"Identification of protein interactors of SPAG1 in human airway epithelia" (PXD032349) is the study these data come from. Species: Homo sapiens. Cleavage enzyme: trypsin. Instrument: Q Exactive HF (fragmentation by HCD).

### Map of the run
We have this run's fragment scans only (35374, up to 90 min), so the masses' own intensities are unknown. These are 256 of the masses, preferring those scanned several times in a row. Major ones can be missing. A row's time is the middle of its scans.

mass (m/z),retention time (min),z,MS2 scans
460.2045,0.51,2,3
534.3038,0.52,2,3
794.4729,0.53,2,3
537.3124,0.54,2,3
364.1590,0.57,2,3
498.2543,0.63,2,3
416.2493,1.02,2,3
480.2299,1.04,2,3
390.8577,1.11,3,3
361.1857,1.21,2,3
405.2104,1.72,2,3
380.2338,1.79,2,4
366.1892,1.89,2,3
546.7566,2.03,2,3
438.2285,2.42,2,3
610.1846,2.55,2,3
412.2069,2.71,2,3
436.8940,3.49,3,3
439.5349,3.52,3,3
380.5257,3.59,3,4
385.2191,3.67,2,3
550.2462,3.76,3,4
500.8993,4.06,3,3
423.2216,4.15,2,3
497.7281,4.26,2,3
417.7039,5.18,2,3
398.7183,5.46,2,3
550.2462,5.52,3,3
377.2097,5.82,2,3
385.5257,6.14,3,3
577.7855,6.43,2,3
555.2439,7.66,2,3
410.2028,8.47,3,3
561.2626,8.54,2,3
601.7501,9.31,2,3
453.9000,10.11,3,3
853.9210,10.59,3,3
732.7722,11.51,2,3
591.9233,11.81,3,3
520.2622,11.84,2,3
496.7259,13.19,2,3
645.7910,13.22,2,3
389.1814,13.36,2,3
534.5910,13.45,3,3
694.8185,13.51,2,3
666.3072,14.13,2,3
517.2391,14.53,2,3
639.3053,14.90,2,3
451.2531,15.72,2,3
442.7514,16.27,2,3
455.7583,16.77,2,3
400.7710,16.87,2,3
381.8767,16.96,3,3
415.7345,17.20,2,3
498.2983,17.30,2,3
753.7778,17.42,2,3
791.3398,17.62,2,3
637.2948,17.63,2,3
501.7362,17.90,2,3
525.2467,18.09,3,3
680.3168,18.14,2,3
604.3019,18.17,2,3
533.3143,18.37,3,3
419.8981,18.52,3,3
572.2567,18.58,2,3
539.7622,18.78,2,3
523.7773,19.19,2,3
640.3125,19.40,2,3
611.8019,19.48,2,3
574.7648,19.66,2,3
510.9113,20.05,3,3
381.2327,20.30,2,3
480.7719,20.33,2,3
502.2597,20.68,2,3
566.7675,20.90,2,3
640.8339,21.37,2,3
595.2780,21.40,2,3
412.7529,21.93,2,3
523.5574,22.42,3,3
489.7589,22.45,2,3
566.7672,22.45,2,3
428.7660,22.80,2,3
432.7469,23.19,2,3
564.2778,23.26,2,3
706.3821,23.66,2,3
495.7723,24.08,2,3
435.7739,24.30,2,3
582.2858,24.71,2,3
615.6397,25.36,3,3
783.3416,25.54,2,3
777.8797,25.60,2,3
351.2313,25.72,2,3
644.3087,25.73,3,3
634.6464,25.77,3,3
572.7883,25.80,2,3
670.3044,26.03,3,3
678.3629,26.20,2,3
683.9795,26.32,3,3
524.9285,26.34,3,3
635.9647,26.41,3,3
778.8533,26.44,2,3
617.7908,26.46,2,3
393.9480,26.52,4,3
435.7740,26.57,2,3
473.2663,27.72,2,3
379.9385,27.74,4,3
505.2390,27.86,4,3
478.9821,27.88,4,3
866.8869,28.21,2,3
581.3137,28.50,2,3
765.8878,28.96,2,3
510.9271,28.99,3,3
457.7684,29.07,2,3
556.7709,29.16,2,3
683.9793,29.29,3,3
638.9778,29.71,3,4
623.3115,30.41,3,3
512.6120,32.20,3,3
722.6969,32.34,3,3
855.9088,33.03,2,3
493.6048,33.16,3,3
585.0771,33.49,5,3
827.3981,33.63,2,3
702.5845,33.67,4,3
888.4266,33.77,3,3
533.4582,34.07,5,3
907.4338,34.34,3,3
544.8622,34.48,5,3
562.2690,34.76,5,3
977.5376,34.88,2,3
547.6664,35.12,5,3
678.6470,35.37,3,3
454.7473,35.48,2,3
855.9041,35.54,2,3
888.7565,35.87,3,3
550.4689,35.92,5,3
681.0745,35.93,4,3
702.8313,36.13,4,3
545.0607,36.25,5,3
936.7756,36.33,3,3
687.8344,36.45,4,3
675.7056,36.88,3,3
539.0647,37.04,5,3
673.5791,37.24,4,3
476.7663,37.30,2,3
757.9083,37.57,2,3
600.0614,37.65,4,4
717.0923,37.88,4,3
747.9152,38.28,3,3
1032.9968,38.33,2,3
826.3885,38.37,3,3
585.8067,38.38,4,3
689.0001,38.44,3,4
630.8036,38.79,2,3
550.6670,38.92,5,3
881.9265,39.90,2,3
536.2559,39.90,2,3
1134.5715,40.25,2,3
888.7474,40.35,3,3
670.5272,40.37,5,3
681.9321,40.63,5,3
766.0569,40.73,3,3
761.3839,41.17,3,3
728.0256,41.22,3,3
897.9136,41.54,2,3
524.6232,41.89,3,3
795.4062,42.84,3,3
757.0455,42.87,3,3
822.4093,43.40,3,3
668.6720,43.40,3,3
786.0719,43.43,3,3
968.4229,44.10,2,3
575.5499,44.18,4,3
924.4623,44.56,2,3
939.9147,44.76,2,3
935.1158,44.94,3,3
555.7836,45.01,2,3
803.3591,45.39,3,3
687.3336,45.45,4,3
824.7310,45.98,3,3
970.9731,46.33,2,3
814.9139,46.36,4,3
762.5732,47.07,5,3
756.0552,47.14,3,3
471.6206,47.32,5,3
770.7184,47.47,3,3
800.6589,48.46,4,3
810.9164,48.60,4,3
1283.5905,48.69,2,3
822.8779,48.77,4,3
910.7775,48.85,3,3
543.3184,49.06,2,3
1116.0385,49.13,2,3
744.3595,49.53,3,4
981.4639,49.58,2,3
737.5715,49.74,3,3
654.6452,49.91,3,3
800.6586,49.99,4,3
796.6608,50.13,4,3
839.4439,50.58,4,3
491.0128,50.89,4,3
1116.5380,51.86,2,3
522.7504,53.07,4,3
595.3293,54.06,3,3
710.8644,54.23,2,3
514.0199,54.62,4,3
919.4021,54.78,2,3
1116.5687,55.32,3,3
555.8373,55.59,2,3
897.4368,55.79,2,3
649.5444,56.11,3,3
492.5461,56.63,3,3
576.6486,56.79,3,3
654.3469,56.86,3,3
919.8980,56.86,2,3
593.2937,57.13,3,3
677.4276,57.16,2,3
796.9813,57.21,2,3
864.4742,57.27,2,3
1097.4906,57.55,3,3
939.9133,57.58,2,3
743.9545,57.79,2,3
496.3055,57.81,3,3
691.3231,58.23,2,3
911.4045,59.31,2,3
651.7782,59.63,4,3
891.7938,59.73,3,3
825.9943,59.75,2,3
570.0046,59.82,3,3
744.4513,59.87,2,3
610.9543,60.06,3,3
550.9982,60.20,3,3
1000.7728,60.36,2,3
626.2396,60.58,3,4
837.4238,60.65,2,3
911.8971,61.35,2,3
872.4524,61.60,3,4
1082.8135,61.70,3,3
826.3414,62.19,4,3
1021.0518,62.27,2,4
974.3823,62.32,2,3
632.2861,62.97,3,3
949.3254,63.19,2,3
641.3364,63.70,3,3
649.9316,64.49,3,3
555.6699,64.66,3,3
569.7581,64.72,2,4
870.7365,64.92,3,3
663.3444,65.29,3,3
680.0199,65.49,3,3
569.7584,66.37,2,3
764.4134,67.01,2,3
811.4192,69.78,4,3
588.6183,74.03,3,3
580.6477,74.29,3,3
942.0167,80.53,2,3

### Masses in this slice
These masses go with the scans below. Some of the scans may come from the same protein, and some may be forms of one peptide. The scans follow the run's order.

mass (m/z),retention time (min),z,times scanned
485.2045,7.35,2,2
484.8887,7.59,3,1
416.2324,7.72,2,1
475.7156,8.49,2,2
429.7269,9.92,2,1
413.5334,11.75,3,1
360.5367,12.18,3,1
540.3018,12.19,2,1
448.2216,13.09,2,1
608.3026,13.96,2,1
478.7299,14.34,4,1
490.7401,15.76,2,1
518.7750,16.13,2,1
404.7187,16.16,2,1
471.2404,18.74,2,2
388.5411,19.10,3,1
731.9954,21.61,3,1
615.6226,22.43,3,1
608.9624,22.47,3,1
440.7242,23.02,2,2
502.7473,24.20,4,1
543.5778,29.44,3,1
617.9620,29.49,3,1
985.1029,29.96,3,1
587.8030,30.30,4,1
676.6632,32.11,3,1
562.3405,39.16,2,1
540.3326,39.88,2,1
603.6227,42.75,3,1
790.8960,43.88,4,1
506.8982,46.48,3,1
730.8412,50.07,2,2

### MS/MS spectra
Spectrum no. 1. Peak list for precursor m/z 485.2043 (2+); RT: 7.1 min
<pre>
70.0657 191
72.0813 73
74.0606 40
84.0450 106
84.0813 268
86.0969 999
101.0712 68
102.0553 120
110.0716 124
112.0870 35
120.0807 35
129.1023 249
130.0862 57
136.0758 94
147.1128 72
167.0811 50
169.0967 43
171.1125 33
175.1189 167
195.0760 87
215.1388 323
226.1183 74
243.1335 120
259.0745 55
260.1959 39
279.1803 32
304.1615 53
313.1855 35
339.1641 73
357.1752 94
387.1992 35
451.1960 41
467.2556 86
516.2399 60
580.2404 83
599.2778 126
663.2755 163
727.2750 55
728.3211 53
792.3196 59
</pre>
Call: LEM(ox)EM(ox)ER
ID confidence: 99%
Alternatives: -
Protein: Unconventional myosin-XVIIIa (MYO18A, Q92614)
Fragment ions:
- immonium E-18, 84.0450
- immonium L/I, 86.0969
- immonium E, 102.0553
- immonium R-17, 112.0870
- y1, 175.1189
- a2, 215.1388
- b2, 243.1335
- y2, 304.1615
- y3-64, 387.1992
- y3, 451.1960
- y4-64, 516.2399
- y4, 580.2404
- y5-64, 663.2755
- y5, 727.2750
- y6-64, 792.3196

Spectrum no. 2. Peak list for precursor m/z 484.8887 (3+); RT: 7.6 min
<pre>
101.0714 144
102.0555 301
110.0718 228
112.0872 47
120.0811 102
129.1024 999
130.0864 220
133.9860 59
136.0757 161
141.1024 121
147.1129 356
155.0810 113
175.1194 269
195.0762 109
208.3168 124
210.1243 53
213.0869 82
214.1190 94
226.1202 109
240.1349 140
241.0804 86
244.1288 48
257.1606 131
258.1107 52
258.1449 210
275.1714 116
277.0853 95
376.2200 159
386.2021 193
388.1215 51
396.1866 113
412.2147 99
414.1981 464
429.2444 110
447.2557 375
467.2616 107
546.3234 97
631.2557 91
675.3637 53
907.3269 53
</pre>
Call: DKEEEM(ox)EVATQK
ID confidence: 99%
Alternatives: -
Protein: Serine/threonine-protein kinase MRCK beta (CDC42BPB, Q9Y5S2)
Fragment ions:
- immonium Q, 101.0714
- immonium E, 102.0555
- y1-18, 129.1024
- y1-17, 130.0864
- y1, 147.1129
- b2-18, 226.1202
- b2, 244.1288
- y2-18, 257.1606
- y2-17, 258.1449
- y2, 275.1714
- y3, 376.2200
- y4-18, 429.2444
- y4, 447.2557
- y5, 546.3234
- b5, 631.2557
- y6, 675.3637
- b7, 907.3269

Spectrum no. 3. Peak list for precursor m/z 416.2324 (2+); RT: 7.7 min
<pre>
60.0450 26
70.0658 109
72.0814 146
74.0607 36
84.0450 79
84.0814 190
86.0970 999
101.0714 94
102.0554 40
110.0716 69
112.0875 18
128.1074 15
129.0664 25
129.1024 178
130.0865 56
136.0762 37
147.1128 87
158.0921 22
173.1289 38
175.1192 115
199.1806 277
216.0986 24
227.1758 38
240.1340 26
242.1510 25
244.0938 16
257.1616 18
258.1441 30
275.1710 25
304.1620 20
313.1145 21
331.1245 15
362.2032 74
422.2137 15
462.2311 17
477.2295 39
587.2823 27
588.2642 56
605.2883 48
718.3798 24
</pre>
Call: LLQDSQK
ID confidence: 99%
Alternatives: -
Protein: Unconventional myosin-XVIIIa (MYO18A, Q92614)
Fragment ions:
- immonium S, 60.0450
- immonium Q-17, 84.0450
- immonium K-17, 84.0814
- immonium L/I, 86.0970
- immonium Q, 101.0714
- y1-18, 129.1024
- y1-17, 130.0865
- y1, 147.1128
- a2, 199.1806
- int SQ, 216.0986
- b2, 227.1758
- int LQ, 242.1510
- int QD, 244.0938
- y2-18, 257.1616
- y2-17, 258.1441
- y2, 275.1710
- int QDS-18, 313.1145
- int QDS, 331.1245
- y3, 362.2032
- y4, 477.2295
- y5-18, 587.2823
- y5-17, 588.2642
- y5, 605.2883
- y6, 718.3798

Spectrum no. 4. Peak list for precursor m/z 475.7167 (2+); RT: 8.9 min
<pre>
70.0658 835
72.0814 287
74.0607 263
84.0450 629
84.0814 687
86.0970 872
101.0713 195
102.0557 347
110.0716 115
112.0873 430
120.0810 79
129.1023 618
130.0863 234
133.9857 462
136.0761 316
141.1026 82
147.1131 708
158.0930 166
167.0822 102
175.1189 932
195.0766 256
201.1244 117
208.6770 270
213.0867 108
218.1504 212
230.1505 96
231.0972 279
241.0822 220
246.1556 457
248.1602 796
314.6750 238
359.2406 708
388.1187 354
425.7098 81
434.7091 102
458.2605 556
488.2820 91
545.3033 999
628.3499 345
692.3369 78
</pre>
Call: EEM(ox)GELAR
ID confidence: 99%
Alternatives: -
Protein: Unconventional myosin-XVIIIa (MYO18A, Q92614)
Fragment ions:
- immonium E-18, 84.0450
- immonium L/I, 86.0970
- a1, 102.0557
- immonium R-17, 112.0873
- y1-17, 158.0930
- y1, 175.1189
- a2, 231.0972
- b2-18, 241.0822
- y2, 246.1556
- y3, 359.2406
- b3-18, 388.1187
- y4, 488.2820
- y5, 545.3033
- y6, 692.3369

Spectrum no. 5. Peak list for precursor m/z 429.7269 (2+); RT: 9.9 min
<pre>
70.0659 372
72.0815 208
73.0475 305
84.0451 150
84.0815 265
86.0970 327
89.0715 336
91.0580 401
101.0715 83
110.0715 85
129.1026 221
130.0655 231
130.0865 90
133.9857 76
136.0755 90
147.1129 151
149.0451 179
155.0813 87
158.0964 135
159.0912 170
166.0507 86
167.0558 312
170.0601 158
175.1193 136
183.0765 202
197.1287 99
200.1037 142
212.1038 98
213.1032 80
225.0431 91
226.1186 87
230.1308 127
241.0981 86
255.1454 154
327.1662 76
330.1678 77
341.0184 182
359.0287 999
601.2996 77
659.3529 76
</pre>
Call: AQPQTWK
ID confidence: 70%
Alternatives: another sequence or form, probability 30%
Protein: Tripartite motif-containing protein 29 (TRIM29, Q14134), if the peptide is right
Fragment ions:
- immonium P, 70.0659
- immonium Q-17, 84.0451
- immonium K-17, 84.0815
- immonium Q, 101.0715
- y1-18, 129.1026
- y1-17, 130.0865
- y1, 147.1129
- immonium W, 159.0912
- b2-17, 183.0765
- b2, 200.1037
- y5, 659.3529

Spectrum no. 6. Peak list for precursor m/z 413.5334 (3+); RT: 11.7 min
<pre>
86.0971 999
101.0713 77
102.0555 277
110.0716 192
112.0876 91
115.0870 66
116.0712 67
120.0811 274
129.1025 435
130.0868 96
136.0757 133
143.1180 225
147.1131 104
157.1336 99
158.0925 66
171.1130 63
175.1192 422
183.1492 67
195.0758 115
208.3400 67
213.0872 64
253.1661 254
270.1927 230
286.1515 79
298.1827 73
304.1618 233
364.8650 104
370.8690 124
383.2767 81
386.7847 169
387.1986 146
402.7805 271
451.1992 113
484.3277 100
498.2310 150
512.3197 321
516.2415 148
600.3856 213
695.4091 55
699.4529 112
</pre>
Compared with scan 1, this peptide measures about 269.18 Da heavier. Shared peaks include scan 1's y1, y2 and y3. Moved by the same mass: that scan's b2 to 512.3197 (b4 here).
Call: LRLEM(ox)EM(ox)ER
ID confidence: 99%
Alternatives: -
Protein: Unconventional myosin-XVIIIa (MYO18A, Q92614)
Fragment ions:
- immonium L/I, 86.0971
- immonium E, 102.0555
- immonium R-17, 112.0876
- y1-17, 158.0925
- y1, 175.1192
- b2-17, 253.1661
- b2, 270.1927
- y2-18, 286.1515
- y2, 304.1618
- b3, 383.2767
- y3-64, 387.1986
- y3, 451.1992
- a4, 484.3277
- b4, 512.3197
- y4-64, 516.2415

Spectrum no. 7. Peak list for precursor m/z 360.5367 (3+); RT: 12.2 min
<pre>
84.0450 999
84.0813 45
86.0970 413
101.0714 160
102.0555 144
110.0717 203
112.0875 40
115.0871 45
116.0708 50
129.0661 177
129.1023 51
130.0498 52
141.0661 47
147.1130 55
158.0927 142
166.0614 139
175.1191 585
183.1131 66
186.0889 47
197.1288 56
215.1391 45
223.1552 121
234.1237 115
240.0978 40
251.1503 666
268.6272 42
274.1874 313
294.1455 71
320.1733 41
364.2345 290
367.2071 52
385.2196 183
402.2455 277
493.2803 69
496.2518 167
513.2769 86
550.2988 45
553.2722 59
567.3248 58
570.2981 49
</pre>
Call: LHLEGQQVR
ID confidence: 99%
Alternatives: -
Protein: Unconventional myosin-XVIIIa (MYO18A, Q92614)
Fragment ions:
- immonium E-18, 84.0450
- immonium L/I, 86.0970
- immonium Q, 101.0714
- immonium E, 102.0555
- immonium H, 110.0717
- immonium R-17, 112.0875
- y1-17, 158.0927
- y1, 175.1191
- int GQ, 186.0889
- a2, 223.1552
- b2, 251.1503
- y2, 274.1874
- b3, 364.2345
- y3-17, 385.2196
- y3, 402.2455
- b4, 493.2803
- y4-17, 513.2769
- b5, 550.2988
- y5-17, 570.2981

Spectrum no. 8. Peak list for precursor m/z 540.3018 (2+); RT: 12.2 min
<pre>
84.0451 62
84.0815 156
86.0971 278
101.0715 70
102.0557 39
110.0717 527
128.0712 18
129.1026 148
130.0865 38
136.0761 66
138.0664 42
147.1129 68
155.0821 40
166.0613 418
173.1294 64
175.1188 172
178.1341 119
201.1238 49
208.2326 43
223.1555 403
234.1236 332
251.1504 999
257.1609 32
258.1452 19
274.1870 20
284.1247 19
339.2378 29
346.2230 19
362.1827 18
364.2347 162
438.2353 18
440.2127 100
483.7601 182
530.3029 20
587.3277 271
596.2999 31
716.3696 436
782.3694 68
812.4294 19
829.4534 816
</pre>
Same neutral mass as scan 7, at another charge and at about the same time. Recurring here: scan 7's b2, b3, y1 and y2.
Call: LHLEGQQVR
ID confidence: 99%
Alternatives: -
Protein: Unconventional myosin-XVIIIa (MYO18A, Q92614)
Fragment ions:
- immonium E-18, 84.0451
- immonium L/I, 86.0971
- immonium Q, 101.0715
- immonium E, 102.0557
- immonium H, 110.0717
- y1, 175.1188
- a2, 223.1555
- b2, 251.1504
- y2-17, 257.1609
- y2, 274.1870
- b3-18, 346.2230
- b3, 364.2347
- y8^2, 483.7601
- y4, 530.3029
- y5, 587.3277
- y6, 716.3696
- y7-17, 812.4294
- y7, 829.4534

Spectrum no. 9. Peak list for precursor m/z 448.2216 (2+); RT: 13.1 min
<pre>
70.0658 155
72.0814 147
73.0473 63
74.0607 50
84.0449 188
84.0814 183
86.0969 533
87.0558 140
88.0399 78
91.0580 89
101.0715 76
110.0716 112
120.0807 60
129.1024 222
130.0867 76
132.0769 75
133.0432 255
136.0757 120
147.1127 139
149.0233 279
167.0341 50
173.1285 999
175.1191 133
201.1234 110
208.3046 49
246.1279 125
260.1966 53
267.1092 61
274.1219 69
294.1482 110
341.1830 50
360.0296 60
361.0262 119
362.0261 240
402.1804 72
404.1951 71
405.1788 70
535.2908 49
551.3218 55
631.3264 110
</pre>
Call: SLC(cam)IQM(ox)K
ID confidence: 99%
Alternatives: -
Protein: Unconventional myosin-XVIIIa (MYO18A, Q92614)
Fragment ions:
- immonium Q-17, 84.0449
- immonium K-17, 84.0814
- immonium L/I, 86.0969
- immonium Q, 101.0715
- y1-18, 129.1024
- y1-17, 130.0867
- immonium C(cam), 133.0432
- y1, 147.1127
- a2, 173.1285
- b2, 201.1234
- y2, 294.1482
- int C(cam)IQ, 402.1804
- y3-18, 404.1951
- y3-17, 405.1788
- y4, 535.2908
- y5-64, 631.3264

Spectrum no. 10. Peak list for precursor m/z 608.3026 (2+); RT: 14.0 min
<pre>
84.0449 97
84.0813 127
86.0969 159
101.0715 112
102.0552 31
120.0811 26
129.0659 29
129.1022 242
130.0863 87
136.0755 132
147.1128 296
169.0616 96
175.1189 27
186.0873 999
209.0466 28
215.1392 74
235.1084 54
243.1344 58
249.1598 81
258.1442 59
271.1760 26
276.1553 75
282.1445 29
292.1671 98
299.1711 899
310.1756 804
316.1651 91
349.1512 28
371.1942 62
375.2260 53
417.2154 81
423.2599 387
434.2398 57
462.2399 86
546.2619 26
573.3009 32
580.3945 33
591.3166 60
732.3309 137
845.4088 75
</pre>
Call: LEQLGEENQR
ID confidence: 90%
Alternatives: -
Protein: Disks large homolog 5 (DLG5, Q8TDM6)
Fragment ions:
- immonium E-18, 84.0449
- immonium L/I, 86.0969
- immonium Q, 101.0715
- immonium E, 102.0552
- y1, 175.1189
- a2, 215.1392
- b2, 243.1344
- b3, 371.1942
- y3, 417.2154
- y4, 546.2619
- y6, 732.3309
- y7, 845.4088

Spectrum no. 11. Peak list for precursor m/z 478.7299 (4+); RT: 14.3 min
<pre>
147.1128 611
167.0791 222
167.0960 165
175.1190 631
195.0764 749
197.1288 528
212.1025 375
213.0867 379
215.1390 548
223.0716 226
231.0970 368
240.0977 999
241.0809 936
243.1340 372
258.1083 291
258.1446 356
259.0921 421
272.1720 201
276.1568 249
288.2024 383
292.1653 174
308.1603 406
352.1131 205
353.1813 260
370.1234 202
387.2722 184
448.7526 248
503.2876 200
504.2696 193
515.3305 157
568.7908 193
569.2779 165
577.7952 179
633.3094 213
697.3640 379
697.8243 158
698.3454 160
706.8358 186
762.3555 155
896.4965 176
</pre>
Call: unassigned

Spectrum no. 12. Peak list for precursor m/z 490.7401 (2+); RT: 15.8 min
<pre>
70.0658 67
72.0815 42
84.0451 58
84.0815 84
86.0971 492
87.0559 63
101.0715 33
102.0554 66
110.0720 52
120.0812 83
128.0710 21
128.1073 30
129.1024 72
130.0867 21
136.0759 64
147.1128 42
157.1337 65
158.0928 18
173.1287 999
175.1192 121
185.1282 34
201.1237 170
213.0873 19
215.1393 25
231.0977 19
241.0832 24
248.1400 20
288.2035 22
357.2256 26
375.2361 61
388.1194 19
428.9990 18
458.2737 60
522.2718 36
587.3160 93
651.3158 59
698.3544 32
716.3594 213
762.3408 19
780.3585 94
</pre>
Call: SLEEM(ox)SLR
ID confidence: 99%
Alternatives: -
Protein: Unconventional myosin-XVIIIa (MYO18A, Q92614)
Fragment ions:
- immonium E-18, 84.0451
- immonium L/I, 86.0971
- immonium E, 102.0554
- y1-17, 158.0928
- a2, 173.1287
- y1, 175.1192
- b2, 201.1237
- y2, 288.2035
- y3-18, 357.2256
- y3, 375.2361
- y4-64, 458.2737
- y4, 522.2718
- y5-64, 587.3160
- y5, 651.3158
- y6-64, 716.3594
- y6-18, 762.3408
- y6, 780.3585

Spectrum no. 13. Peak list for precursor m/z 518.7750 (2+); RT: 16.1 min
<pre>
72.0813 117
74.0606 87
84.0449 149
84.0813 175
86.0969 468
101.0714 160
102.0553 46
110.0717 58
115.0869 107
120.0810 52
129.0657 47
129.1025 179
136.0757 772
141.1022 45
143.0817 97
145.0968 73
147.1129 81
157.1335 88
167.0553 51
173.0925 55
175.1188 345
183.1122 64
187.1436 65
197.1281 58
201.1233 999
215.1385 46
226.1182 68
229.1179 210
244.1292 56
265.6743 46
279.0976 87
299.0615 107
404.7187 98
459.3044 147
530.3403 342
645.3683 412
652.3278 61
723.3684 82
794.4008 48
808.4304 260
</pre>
Call: DLYDAGVKR
ID confidence: 99%
Alternatives: -
Protein: Annexin A2 (ANXA2, P07355) (or a close relative)
Fragment ions:
- immonium V, 72.0813
- immonium K-17, 84.0813
- immonium L/I, 86.0969
- int AG-28, 101.0714
- int AG, 129.0657
- immonium Y, 136.0757
- y1, 175.1188
- a2, 201.1233
- b2, 229.1179
- y5^2, 265.6743
- int YD, 279.0976
- y7^2, 404.7187
- y4, 459.3044
- y5, 530.3403
- y6, 645.3683
- y7, 808.4304
Probably mixed in: AATAAADFTAK (2+, m/z 519.27): b2 143.0817, y1 147.1129, b3 244.1292, y6 652.3278, y7 723.3684, y8 794.4008

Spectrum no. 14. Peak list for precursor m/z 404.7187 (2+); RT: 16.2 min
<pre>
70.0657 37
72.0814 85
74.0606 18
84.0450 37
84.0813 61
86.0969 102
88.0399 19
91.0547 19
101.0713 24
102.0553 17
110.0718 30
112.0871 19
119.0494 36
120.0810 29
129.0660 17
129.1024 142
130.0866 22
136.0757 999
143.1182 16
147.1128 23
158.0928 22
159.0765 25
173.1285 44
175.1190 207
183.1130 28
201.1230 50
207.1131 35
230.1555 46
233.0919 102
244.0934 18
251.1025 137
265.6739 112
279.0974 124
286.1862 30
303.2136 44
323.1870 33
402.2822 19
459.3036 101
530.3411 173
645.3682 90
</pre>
Against scan 13, the neutral mass is about 228.11 Da lighter. Recurring here: scan 13's y1, y4, y5, y5^2 and y6.
Call: YDAGVKR
ID confidence: 99%
Alternatives: -
Protein: Annexin A2 (ANXA2, P07355) (or a close relative)
Fragment ions:
- immonium V, 72.0814
- immonium K-17, 84.0813
- immonium D, 88.0399
- int AG-28, 101.0713
- immonium R-17, 112.0871
- int AG, 129.0660
- immonium Y, 136.0757
- y1-17, 158.0928
- y1, 175.1190
- y4^2, 230.1555
- int DAG, 244.0934
- a2, 251.1025
- y5^2, 265.6739
- b2, 279.0974
- y2-17, 286.1862
- y2, 303.2136
- y6^2, 323.1870
- y3, 402.2822
- y4, 459.3036
- y5, 530.3411
- y6, 645.3682

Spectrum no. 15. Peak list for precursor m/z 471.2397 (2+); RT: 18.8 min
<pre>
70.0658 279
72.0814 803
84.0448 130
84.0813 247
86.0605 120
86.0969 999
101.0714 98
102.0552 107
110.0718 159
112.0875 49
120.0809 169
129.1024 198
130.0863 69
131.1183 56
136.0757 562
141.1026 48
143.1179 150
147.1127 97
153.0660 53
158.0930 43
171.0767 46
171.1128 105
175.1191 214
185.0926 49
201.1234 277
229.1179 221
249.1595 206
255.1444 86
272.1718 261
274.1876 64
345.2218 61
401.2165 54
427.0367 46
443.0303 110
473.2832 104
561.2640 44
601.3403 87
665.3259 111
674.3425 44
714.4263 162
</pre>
Call: LYTYEPR
ID confidence: 98%
Alternatives: -
Protein: Anterior gradient protein 3 (AGR3, Q8TD06)
Fragment ions:
- immonium P, 70.0658
- immonium E-18, 84.0448
- immonium L/I, 86.0969
- immonium E, 102.0552
- immonium R-17, 112.0875
- immonium Y, 136.0757
- y1-17, 158.0930
- y1, 175.1191
- a2, 249.1595
- y2-17, 255.1444
- y2, 272.1718
- y3, 401.2165
- y5, 665.3259

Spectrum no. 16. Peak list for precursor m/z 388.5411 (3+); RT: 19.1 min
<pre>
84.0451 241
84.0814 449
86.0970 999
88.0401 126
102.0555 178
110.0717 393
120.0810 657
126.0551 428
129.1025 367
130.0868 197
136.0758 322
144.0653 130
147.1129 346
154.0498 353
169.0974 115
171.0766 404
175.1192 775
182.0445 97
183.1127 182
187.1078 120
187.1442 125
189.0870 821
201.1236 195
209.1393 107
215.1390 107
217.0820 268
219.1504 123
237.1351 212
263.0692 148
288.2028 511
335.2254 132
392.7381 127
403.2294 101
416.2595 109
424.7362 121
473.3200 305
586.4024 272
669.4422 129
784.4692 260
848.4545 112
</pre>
Call: SEVDM(ox)LK(cam)IR
ID confidence: 90%
Alternatives: -
Protein: Annexin A2 (ANXA2, P07355) (or a close relative)
Fragment ions:
- immonium E-18, 84.0451
- immonium L/I, 86.0970
- immonium D, 88.0401
- immonium E, 102.0555
- y1, 175.1192
- a2, 189.0870
- b2, 217.0820
- y2, 288.2028
- y6-64^2, 392.7381
- y6^2, 424.7362
- y3, 473.3200
- y4, 586.4024
- y5-64, 669.4422
- y6-64, 784.4692

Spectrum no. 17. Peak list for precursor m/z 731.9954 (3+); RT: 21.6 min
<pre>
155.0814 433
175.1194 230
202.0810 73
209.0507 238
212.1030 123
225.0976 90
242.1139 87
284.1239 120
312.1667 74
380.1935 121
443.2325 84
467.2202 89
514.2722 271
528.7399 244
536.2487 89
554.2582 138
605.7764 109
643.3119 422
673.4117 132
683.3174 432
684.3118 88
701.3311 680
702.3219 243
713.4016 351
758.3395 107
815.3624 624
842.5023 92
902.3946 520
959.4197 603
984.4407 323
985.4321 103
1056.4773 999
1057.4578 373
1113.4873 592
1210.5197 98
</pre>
Call: LEHSSFPEGPGPGSGDEANGPR
ID confidence: 99%
Alternatives: -
Protein: Spectrin beta chain, non-erythrocytic 2 (SPTBN2, O15020)
Fragment ions:
- int GP, 155.0814
- y1, 175.1194
- int GSG, 202.0810
- int GPG, 212.1030
- int HS, 225.0976
- int PGS, 242.1139
- int PEG, 284.1239
- y3-17, 312.1667
- b3, 380.1935
- y4, 443.2325
- b4, 467.2202
- y5, 514.2722
- y11^2, 528.7399
- b5-18, 536.2487
- b5, 554.2582
- y13^2, 605.7764
- y6, 643.3119
- b6-18, 683.3174
- b6, 701.3311
- y7, 758.3395
- y8, 815.3624
- y9, 902.3946
- y10, 959.4197
- b9, 984.4407
- y11, 1056.4773
- y12, 1113.4873

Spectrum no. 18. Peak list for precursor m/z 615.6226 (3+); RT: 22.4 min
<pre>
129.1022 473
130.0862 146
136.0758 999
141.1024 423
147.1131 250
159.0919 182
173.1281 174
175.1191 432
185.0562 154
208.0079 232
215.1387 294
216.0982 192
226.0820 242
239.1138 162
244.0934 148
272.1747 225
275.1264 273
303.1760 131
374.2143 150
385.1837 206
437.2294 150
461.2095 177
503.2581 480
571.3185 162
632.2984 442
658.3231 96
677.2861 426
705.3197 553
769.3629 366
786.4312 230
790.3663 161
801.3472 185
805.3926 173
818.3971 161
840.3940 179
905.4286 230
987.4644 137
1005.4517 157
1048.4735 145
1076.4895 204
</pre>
Call: (ac)-RFDSELSQAHEEAQR
ID confidence: 75%
Alternatives: another sequence or form, probability 25%
Protein: Unconventional myosin-XVIIIa (MYO18A, Q92614), if the peptide is right
Fragment ions:
- y1, 175.1191
- y2, 303.1760
- y3, 374.2143
- y6^2, 385.1837
- b3, 461.2095
- y4, 503.2581
- y5, 632.2984
- b5, 677.2861
- y6, 769.3629
- b6, 790.3663
- y7, 840.3940
- b8-18, 987.4644
- b8, 1005.4517
- b9, 1076.4895

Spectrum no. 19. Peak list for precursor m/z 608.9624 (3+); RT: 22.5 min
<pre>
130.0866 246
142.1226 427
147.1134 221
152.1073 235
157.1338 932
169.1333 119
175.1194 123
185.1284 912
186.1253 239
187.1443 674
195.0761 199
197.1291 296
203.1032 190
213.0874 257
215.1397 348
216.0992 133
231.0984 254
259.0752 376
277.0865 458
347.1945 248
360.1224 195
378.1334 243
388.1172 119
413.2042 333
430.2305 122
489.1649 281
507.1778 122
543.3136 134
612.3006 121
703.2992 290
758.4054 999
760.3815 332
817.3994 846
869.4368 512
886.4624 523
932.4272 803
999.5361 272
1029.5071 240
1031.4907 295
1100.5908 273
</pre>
Call: unidentified

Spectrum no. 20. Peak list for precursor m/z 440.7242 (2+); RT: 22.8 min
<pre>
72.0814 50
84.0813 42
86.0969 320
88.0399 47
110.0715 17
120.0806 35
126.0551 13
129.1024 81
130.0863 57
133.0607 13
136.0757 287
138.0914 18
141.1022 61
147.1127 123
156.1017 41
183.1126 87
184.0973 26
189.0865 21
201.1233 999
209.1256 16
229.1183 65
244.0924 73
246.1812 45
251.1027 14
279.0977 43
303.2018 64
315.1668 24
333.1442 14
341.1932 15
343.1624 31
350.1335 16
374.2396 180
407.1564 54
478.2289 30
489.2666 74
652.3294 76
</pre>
Relative to scan 13, the neutral mass is about 156.10 Da lighter. Recurring here: that scan's b2. Moved by the same mass: scan 13's y4 to 303.2018 (y3 here), y5 to 374.2396 (y4 here), y6 to 489.2666 (y5 here), y7 to 652.3294 (y6 here).
Call: DLYDAGVK
ID confidence: 99%
Alternatives: -
Protein: Annexin A2 (ANXA2, P07355) (or a close relative)
Fragment ions:
- immonium V, 72.0814
- immonium K-17, 84.0813
- immonium L/I, 86.0969
- a1, 88.0399
- y1-18, 129.1024
- y1-17, 130.0863
- immonium Y, 136.0757
- y1, 147.1127
- a2, 201.1233
- b2, 229.1183
- int DAG, 244.0924
- y2, 246.1812
- int YD-28, 251.1027
- int YD, 279.0977
- y3, 303.2018
- int DAGV, 343.1624
- int YDA, 350.1335
- y4, 374.2396
- int YDAG, 407.1564
- y5, 489.2666
- y6, 652.3294

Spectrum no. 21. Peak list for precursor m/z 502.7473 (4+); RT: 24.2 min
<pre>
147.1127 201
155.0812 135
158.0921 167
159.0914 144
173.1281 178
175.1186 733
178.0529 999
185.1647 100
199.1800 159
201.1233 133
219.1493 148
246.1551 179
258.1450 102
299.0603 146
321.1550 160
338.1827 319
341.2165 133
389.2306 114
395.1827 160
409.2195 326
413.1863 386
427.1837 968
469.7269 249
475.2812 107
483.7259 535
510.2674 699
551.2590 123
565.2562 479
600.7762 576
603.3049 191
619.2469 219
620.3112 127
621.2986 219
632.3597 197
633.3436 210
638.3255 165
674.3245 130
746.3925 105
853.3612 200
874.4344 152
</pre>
Call: REDM(ox)APHIYAVAQTAYR
ID confidence: 99%
Alternatives: -
Protein: Unconventional myosin-XVIIIa (MYO18A, Q92614)
Fragment ions:
- y1-17, 158.0921
- y1, 175.1186
- y2-17, 321.1550
- y2, 338.1827
- y3, 409.2195
- b7^2, 427.1837
- b8^2, 483.7259
- y4, 510.2674
- b9^2, 565.2562
- b10^2, 600.7762
- b5, 619.2469
- y5-18, 620.3112
- y5-17, 621.2986
- y5, 638.3255
- b7, 853.3612

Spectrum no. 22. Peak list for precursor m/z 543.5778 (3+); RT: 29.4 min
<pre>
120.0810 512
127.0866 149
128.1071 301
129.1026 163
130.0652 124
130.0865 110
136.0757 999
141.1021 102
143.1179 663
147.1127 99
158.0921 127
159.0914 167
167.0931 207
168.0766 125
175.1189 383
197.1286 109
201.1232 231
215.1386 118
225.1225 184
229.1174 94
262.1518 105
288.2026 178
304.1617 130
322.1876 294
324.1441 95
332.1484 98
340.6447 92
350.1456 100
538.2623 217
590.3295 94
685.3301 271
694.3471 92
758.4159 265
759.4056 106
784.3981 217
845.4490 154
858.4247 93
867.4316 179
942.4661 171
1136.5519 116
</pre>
Call: QGYPDHM(ox)VFSEFR
ID confidence: 90%
Alternatives: -
Protein: Unconventional myosin-XVIIIa (MYO18A, Q92614)
Fragment ions:
- immonium F, 120.0810
- immonium Y, 136.0757
- a2, 158.0921
- b2-18, 168.0766
- y1, 175.1189
- y2, 322.1876
- b6-18^2, 340.6447
- int PDH, 350.1456
- y4, 538.2623
- y5, 685.3301
- y6, 784.3981
- y7-64, 867.4316

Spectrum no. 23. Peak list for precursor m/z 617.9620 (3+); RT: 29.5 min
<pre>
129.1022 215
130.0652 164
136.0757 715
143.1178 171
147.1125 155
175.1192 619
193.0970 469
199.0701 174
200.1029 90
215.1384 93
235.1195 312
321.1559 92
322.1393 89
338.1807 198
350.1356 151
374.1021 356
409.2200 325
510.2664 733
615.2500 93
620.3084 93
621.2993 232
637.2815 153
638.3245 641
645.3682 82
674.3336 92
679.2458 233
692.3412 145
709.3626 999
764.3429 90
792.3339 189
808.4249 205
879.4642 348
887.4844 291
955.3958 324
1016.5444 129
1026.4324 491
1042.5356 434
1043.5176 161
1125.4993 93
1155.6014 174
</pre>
Relative to scan 21, this peptide measures about 156.10 Da lighter. Shared peaks include scan 21's y1, y2, y3, y4 and y5.
Call: EDM(ox)APHIYAVAQTAYR
ID confidence: 99%
Alternatives: -
Protein: Unconventional myosin-XVIIIa (MYO18A, Q92614)
Fragment ions:
- immonium Y, 136.0757
- y1, 175.1192
- int AQ, 200.1029
- int PH, 235.1195
- y2-17, 321.1559
- y2, 338.1807
- b3-18, 374.1021
- y3, 409.2200
- y4, 510.2664
- y5-18, 620.3084
- y5-17, 621.2993
- y5, 638.3245
- b6-18, 679.2458
- y6-17, 692.3412
- y6, 709.3626
- b7-18, 792.3339
- y7, 808.4249
- y8, 879.4642
- b8-18, 955.3958
- b9-18, 1026.4324
- y9, 1042.5356
- b10-18, 1125.4993
- y10, 1155.6014

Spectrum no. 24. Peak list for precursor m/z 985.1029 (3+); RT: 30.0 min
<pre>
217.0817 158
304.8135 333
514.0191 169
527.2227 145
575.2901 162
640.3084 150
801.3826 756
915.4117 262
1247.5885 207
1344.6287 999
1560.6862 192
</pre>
Call: SSQHSLC(cam)SM(ox)M(ox)IVDTPGFQNPEQGGSAR
ID confidence: 90%
Alternatives: -
Protein: Unconventional myosin-XVIIIa (MYO18A, Q92614)
Fragment ions:
- int DT, 217.0817
- b5, 527.2227
- y6, 575.2901
- b6, 640.3084
- y8, 801.3826
- y9, 915.4117
- y12, 1247.5885
- y13, 1344.6287
- y15, 1560.6862

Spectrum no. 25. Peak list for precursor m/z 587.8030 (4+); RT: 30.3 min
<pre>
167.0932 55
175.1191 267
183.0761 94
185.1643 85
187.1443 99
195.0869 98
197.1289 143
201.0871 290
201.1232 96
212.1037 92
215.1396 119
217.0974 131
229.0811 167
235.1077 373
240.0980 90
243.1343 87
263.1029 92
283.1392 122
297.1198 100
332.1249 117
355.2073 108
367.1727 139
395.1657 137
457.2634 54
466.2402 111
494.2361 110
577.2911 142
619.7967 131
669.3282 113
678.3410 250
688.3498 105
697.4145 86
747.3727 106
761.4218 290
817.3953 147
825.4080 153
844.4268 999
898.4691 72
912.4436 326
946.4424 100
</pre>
Call: LTLEQGQQLVAEGHPGASQASAR
ID confidence: 90%
Alternatives: -
Protein: Spectrin beta chain, non-erythrocytic 2 (SPTBN2, O15020)
Fragment ions:
- y1, 175.1191
- a2, 187.1443
- b2-18, 197.1289
- b2, 215.1396
- int AEGH, 395.1657
- b4, 457.2634
- y13^2, 619.7967
- y14^2, 669.3282
- y8, 747.3727
- y9, 844.4268
- b8, 898.4691

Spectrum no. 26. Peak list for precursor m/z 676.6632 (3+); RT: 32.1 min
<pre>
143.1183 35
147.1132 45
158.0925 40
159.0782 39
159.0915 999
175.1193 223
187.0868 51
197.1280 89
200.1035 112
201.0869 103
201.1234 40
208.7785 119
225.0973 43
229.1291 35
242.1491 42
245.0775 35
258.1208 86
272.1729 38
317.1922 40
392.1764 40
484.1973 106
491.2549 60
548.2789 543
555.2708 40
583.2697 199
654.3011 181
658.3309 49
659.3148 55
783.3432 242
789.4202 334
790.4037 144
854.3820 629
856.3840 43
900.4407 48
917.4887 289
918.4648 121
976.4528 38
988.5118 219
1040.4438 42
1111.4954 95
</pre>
Call: HM(ox)QAVAEAWAQLQGSSAAR
ID confidence: 99%
Alternatives: -
Protein: Spectrin beta chain, non-erythrocytic 2 (SPTBN2, O15020)
Fragment ions:
- y1-17, 158.0925
- immonium W, 159.0915
- y1, 175.1193
- int QA, 200.1035
- int AE, 201.0869
- y2-17, 229.1291
- int QL, 242.1491
- int AW, 258.1208
- y3, 317.1922
- b7^2, 392.1764
- b4, 484.1973
- y5, 491.2549
- y6, 548.2789
- a5, 555.2708
- b5, 583.2697
- b6, 654.3011
- y7-18, 658.3309
- y7-17, 659.3148
- b7, 783.3432
- y8, 789.4202
- b8, 854.3820
- b16^2, 856.3840
- y9-17, 900.4407
- y9, 917.4887
- y10, 988.5118
- b10, 1111.4954

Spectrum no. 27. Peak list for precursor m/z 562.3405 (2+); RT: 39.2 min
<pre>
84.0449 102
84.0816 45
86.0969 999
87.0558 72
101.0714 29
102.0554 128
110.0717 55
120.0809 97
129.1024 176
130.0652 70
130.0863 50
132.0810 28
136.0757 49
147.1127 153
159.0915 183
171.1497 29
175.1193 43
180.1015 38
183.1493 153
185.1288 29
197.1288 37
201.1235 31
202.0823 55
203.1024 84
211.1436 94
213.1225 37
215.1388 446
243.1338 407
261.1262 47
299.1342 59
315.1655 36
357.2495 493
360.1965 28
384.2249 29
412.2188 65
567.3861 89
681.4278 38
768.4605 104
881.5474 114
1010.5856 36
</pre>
Call: LEISNPIPIK
ID confidence: 99%
Alternatives: -
Protein: Unconventional myosin-XVIIIa (MYO18A, Q92614)
Fragment ions:
- immonium E-18, 84.0449
- immonium K-17, 84.0816
- immonium L/I, 86.0969
- immonium N, 87.0558
- immonium E, 102.0554
- y1-18, 129.1024
- y1-17, 130.0863
- y1, 147.1127
- int PI-28, 183.1493
- int IS, 201.1235
- int SN, 202.0823
- int PI, 211.1436
- a2, 215.1388
- b2, 243.1338
- int SNP, 299.1342
- int ISN, 315.1655
- y3, 357.2495
- int ISNP, 412.2188
- y5, 567.3861
- y6, 681.4278
- y7, 768.4605
- y8, 881.5474
- y9, 1010.5856

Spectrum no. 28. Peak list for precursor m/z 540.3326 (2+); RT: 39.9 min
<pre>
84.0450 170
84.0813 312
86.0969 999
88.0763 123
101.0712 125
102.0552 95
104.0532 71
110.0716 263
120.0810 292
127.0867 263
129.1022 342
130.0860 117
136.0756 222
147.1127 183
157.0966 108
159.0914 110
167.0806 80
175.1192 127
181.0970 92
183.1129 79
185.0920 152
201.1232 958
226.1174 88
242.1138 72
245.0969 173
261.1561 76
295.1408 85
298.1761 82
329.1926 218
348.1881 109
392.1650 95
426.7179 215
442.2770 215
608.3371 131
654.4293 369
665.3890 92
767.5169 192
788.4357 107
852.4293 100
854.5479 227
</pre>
Call: AGPSLLVLGPR
ID confidence: 99%
Alternatives: -
Protein: Unconventional myosin-XVIIIa (MYO18A, Q92614)
Fragment ions:
- immonium L/I, 86.0969
- a2, 101.0712
- y1, 175.1192
- b3, 226.1174
- int GPS, 242.1138
- b4-18, 295.1408
- int PSL, 298.1761
- y3, 329.1926
- y4, 442.2770
- y6, 654.4293
- y7, 767.5169
- y8, 854.5479

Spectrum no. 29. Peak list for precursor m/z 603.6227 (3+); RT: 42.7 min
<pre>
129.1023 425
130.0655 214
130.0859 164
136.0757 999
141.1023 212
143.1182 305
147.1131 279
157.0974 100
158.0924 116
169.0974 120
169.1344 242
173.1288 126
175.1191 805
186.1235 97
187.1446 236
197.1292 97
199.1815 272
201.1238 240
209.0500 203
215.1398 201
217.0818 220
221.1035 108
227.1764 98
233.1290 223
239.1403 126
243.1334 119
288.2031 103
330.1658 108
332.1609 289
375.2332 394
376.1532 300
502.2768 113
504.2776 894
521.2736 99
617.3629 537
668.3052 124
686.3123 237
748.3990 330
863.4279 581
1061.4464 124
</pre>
Call: (cam)-YKSYSPYDMLESIR
ID confidence: 55%
Alternatives: YK(cam)SYSPYDMLESIR, probability 15%; another sequence or form, probability 30%
The site of the modification is ambiguous.
Protein: Annexin A2 (ANXA2, P07355) (or a close relative), if the peptide is right
Fragment ions, assuming the first:
- immonium Y, 136.0757
- y1-17, 158.0924
- int SI-28, 173.1288
- y1, 175.1191
- int SI, 201.1238
- int LE-28, 215.1398
- int ES, 217.0818
- int LE, 243.1334
- y2, 288.2031
- int LES, 330.1658
- b2-17, 332.1609
- y3, 375.2332
- y4, 504.2776
- y5, 617.3629
- b5-18, 668.3052
- b5, 686.3123
- y6, 748.3990
- y7, 863.4279
- b8, 1061.4464

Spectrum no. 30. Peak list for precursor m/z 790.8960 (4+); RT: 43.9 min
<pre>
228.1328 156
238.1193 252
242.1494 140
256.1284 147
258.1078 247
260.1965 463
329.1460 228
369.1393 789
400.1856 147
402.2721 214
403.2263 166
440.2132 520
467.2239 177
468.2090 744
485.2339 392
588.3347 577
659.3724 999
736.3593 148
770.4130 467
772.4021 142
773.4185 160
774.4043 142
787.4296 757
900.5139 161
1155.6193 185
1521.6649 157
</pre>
Call: QAEGVLSSQEYVLSHTEM(ox)PGTLQAADAAIK
ID confidence: 90%
Alternatives: -
Protein: Spectrin beta chain, non-erythrocytic 2 (SPTBN2, O15020)
Fragment ions:
- int PGT-18, 238.1193
- int LQ, 242.1494
- int PGT, 256.1284
- int QE, 258.1078
- y2, 260.1965
- b3, 329.1460
- b4-17, 369.1393
- y4, 402.2721
- b5-18, 467.2239
- b5-17, 468.2090
- b5, 485.2339
- y6, 588.3347
- y7, 659.3724
- y8, 787.4296
- y9, 900.5139

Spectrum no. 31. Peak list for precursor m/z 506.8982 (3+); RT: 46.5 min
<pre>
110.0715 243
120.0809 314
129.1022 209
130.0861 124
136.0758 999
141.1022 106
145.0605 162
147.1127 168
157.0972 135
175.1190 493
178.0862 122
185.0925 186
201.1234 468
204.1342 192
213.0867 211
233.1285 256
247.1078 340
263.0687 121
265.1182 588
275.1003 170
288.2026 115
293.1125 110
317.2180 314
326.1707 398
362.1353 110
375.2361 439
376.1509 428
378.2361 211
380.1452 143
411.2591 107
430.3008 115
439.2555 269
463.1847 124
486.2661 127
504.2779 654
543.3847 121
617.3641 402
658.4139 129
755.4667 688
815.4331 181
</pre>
Call: (ac)-SYSPYDM(ox)LESIR
ID confidence: 90%
Alternatives: -
Protein: Annexin A2 (ANXA2, P07355) (or a close relative)
Fragment ions:
- immonium Y, 136.0758
- int SP-28, 157.0972
- y1, 175.1190
- int SP, 185.0925
- int SI, 201.1234
- int DM(ox), 263.0687
- a2, 265.1182
- b2-18, 275.1003
- y2, 288.2026
- b2, 293.1125
- b3-18, 362.1353
- y3, 375.2361
- int PYD, 376.1509
- b3, 380.1452
- int SPYD, 463.1847
- y4-18, 486.2661
- y4, 504.2779
- y5, 617.3641

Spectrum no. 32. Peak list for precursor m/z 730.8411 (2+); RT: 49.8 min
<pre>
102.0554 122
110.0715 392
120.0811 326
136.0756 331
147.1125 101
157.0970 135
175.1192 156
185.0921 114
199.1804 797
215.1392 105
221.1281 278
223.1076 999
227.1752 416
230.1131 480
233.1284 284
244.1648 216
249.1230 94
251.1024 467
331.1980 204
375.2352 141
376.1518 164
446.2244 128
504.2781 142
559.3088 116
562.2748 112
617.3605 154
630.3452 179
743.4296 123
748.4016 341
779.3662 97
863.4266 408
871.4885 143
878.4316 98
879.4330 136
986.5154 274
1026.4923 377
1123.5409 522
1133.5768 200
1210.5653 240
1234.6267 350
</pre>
Against scan 31, the neutral mass is about 58.01 Da lighter. Shared peaks include that scan's y1, y3, y4 and y5.
Call: SYSPYDMLESIR
ID confidence: 99%
Alternatives: -
Protein: Annexin A2 (ANXA2, P07355) (or a close relative)
Fragment ions:
- immonium E, 102.0554
- immonium Y, 136.0756
- int SP-28, 157.0970
- y1, 175.1192
- int SP, 185.0921
- a2, 223.1076
- b2, 251.1024
- y3, 375.2352
- int PYD, 376.1518
- y4, 504.2781
- y9^2, 562.2748
- y5, 617.3605
- y6, 748.4016
- y7, 863.4266
- y8, 1026.4923
- y9, 1123.5409
- y10, 1210.5653

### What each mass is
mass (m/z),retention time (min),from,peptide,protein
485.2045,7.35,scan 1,LEM(ox)EM(ox)ER,MYO18A
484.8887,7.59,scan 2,DKEEEM(ox)EVATQK,CDC42BPB
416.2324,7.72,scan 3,LLQDSQK,MYO18A
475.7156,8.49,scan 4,EEM(ox)GELAR,MYO18A
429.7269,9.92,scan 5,AQPQTWK (uncertain),"TRIM29, if the peptide is right"
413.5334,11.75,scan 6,LRLEM(ox)EM(ox)ER,MYO18A
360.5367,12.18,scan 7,LHLEGQQVR,MYO18A
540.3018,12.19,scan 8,LHLEGQQVR,MYO18A
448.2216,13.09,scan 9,SLC(cam)IQM(ox)K,MYO18A
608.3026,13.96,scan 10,LEQLGEENQR,DLG5
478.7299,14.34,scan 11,unknown,-
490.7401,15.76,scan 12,SLEEM(ox)SLR,MYO18A
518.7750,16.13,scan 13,DLYDAGVKR,ANXA2 (or a close relative)
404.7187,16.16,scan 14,YDAGVKR,ANXA2 (or a close relative)
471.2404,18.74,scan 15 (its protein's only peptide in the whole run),LYTYEPR,AGR3 (rests on one peptide)
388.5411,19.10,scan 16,SEVDM(ox)LK(cam)IR,ANXA2 (or a close relative)
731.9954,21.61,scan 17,LEHSSFPEGPGPGSGDEANGPR,SPTBN2
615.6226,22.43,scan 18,(ac)-RFDSELSQAHEEAQR (uncertain),"MYO18A, if the peptide is right"
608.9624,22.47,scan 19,unknown,-
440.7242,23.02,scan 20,DLYDAGVK,ANXA2 (or a close relative)
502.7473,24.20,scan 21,REDM(ox)APHIYAVAQTAYR,MYO18A
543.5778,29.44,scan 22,QGYPDHM(ox)VFSEFR,MYO18A
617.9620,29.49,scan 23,EDM(ox)APHIYAVAQTAYR,MYO18A
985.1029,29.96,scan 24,SSQHSLC(cam)SM(ox)M(ox)IVDTPGFQNPEQGGSAR,MYO18A
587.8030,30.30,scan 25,LTLEQGQQLVAEGHPGASQASAR,SPTBN2
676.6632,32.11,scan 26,HM(ox)QAVAEAWAQLQGSSAAR,SPTBN2
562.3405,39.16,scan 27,LEISNPIPIK,MYO18A
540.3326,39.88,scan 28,AGPSLLVLGPR,MYO18A
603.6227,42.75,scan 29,(cam)-YKSYSPYDMLESIR (uncertain),"ANXA2 (or a close relative), if the peptide is right"
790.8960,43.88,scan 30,QAEGVLSSQEYVLSHTEM(ox)PGTLQAADAAIK,SPTBN2
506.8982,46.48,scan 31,(ac)-SYSPYDM(ox)LESIR,ANXA2 (or a close relative)
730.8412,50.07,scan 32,SYSPYDMLESIR,ANXA2 (or a close relative)

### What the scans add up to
- Scans 1, 3, 4, 6, 7, 8, 9, 12, 21, 22, 23, 24, 27 and 28: 13 peptides of Unconventional myosin-XVIIIa (MYO18A, Q92614). These scans cover residues 35-42, 60-69, 438-448, 467-483, 777-803, 961-967, 1020-1026, 1110-1122, 1444-1452, 1573-1581 and 1885-1892 of its 2054 residues. Scan 18 may belong here too.
- Scans 13, 14, 16, 20, 31 and 32: 5 peptides of Annexin A2 (ANXA2, P07355). These scans cover residues 197-205, 234-245 and 296-304 of its 339 residues. Each could also come from a close relative. Scan 29 may belong here too.
- Scans 17, 25, 26 and 30: 4 peptides of Spectrin beta chain, non-erythrocytic 2 (SPTBN2, O15020). These scans cover residues 699-721, 1183-1212, 1881-1899 and 2158-2179 of its 2390 residues.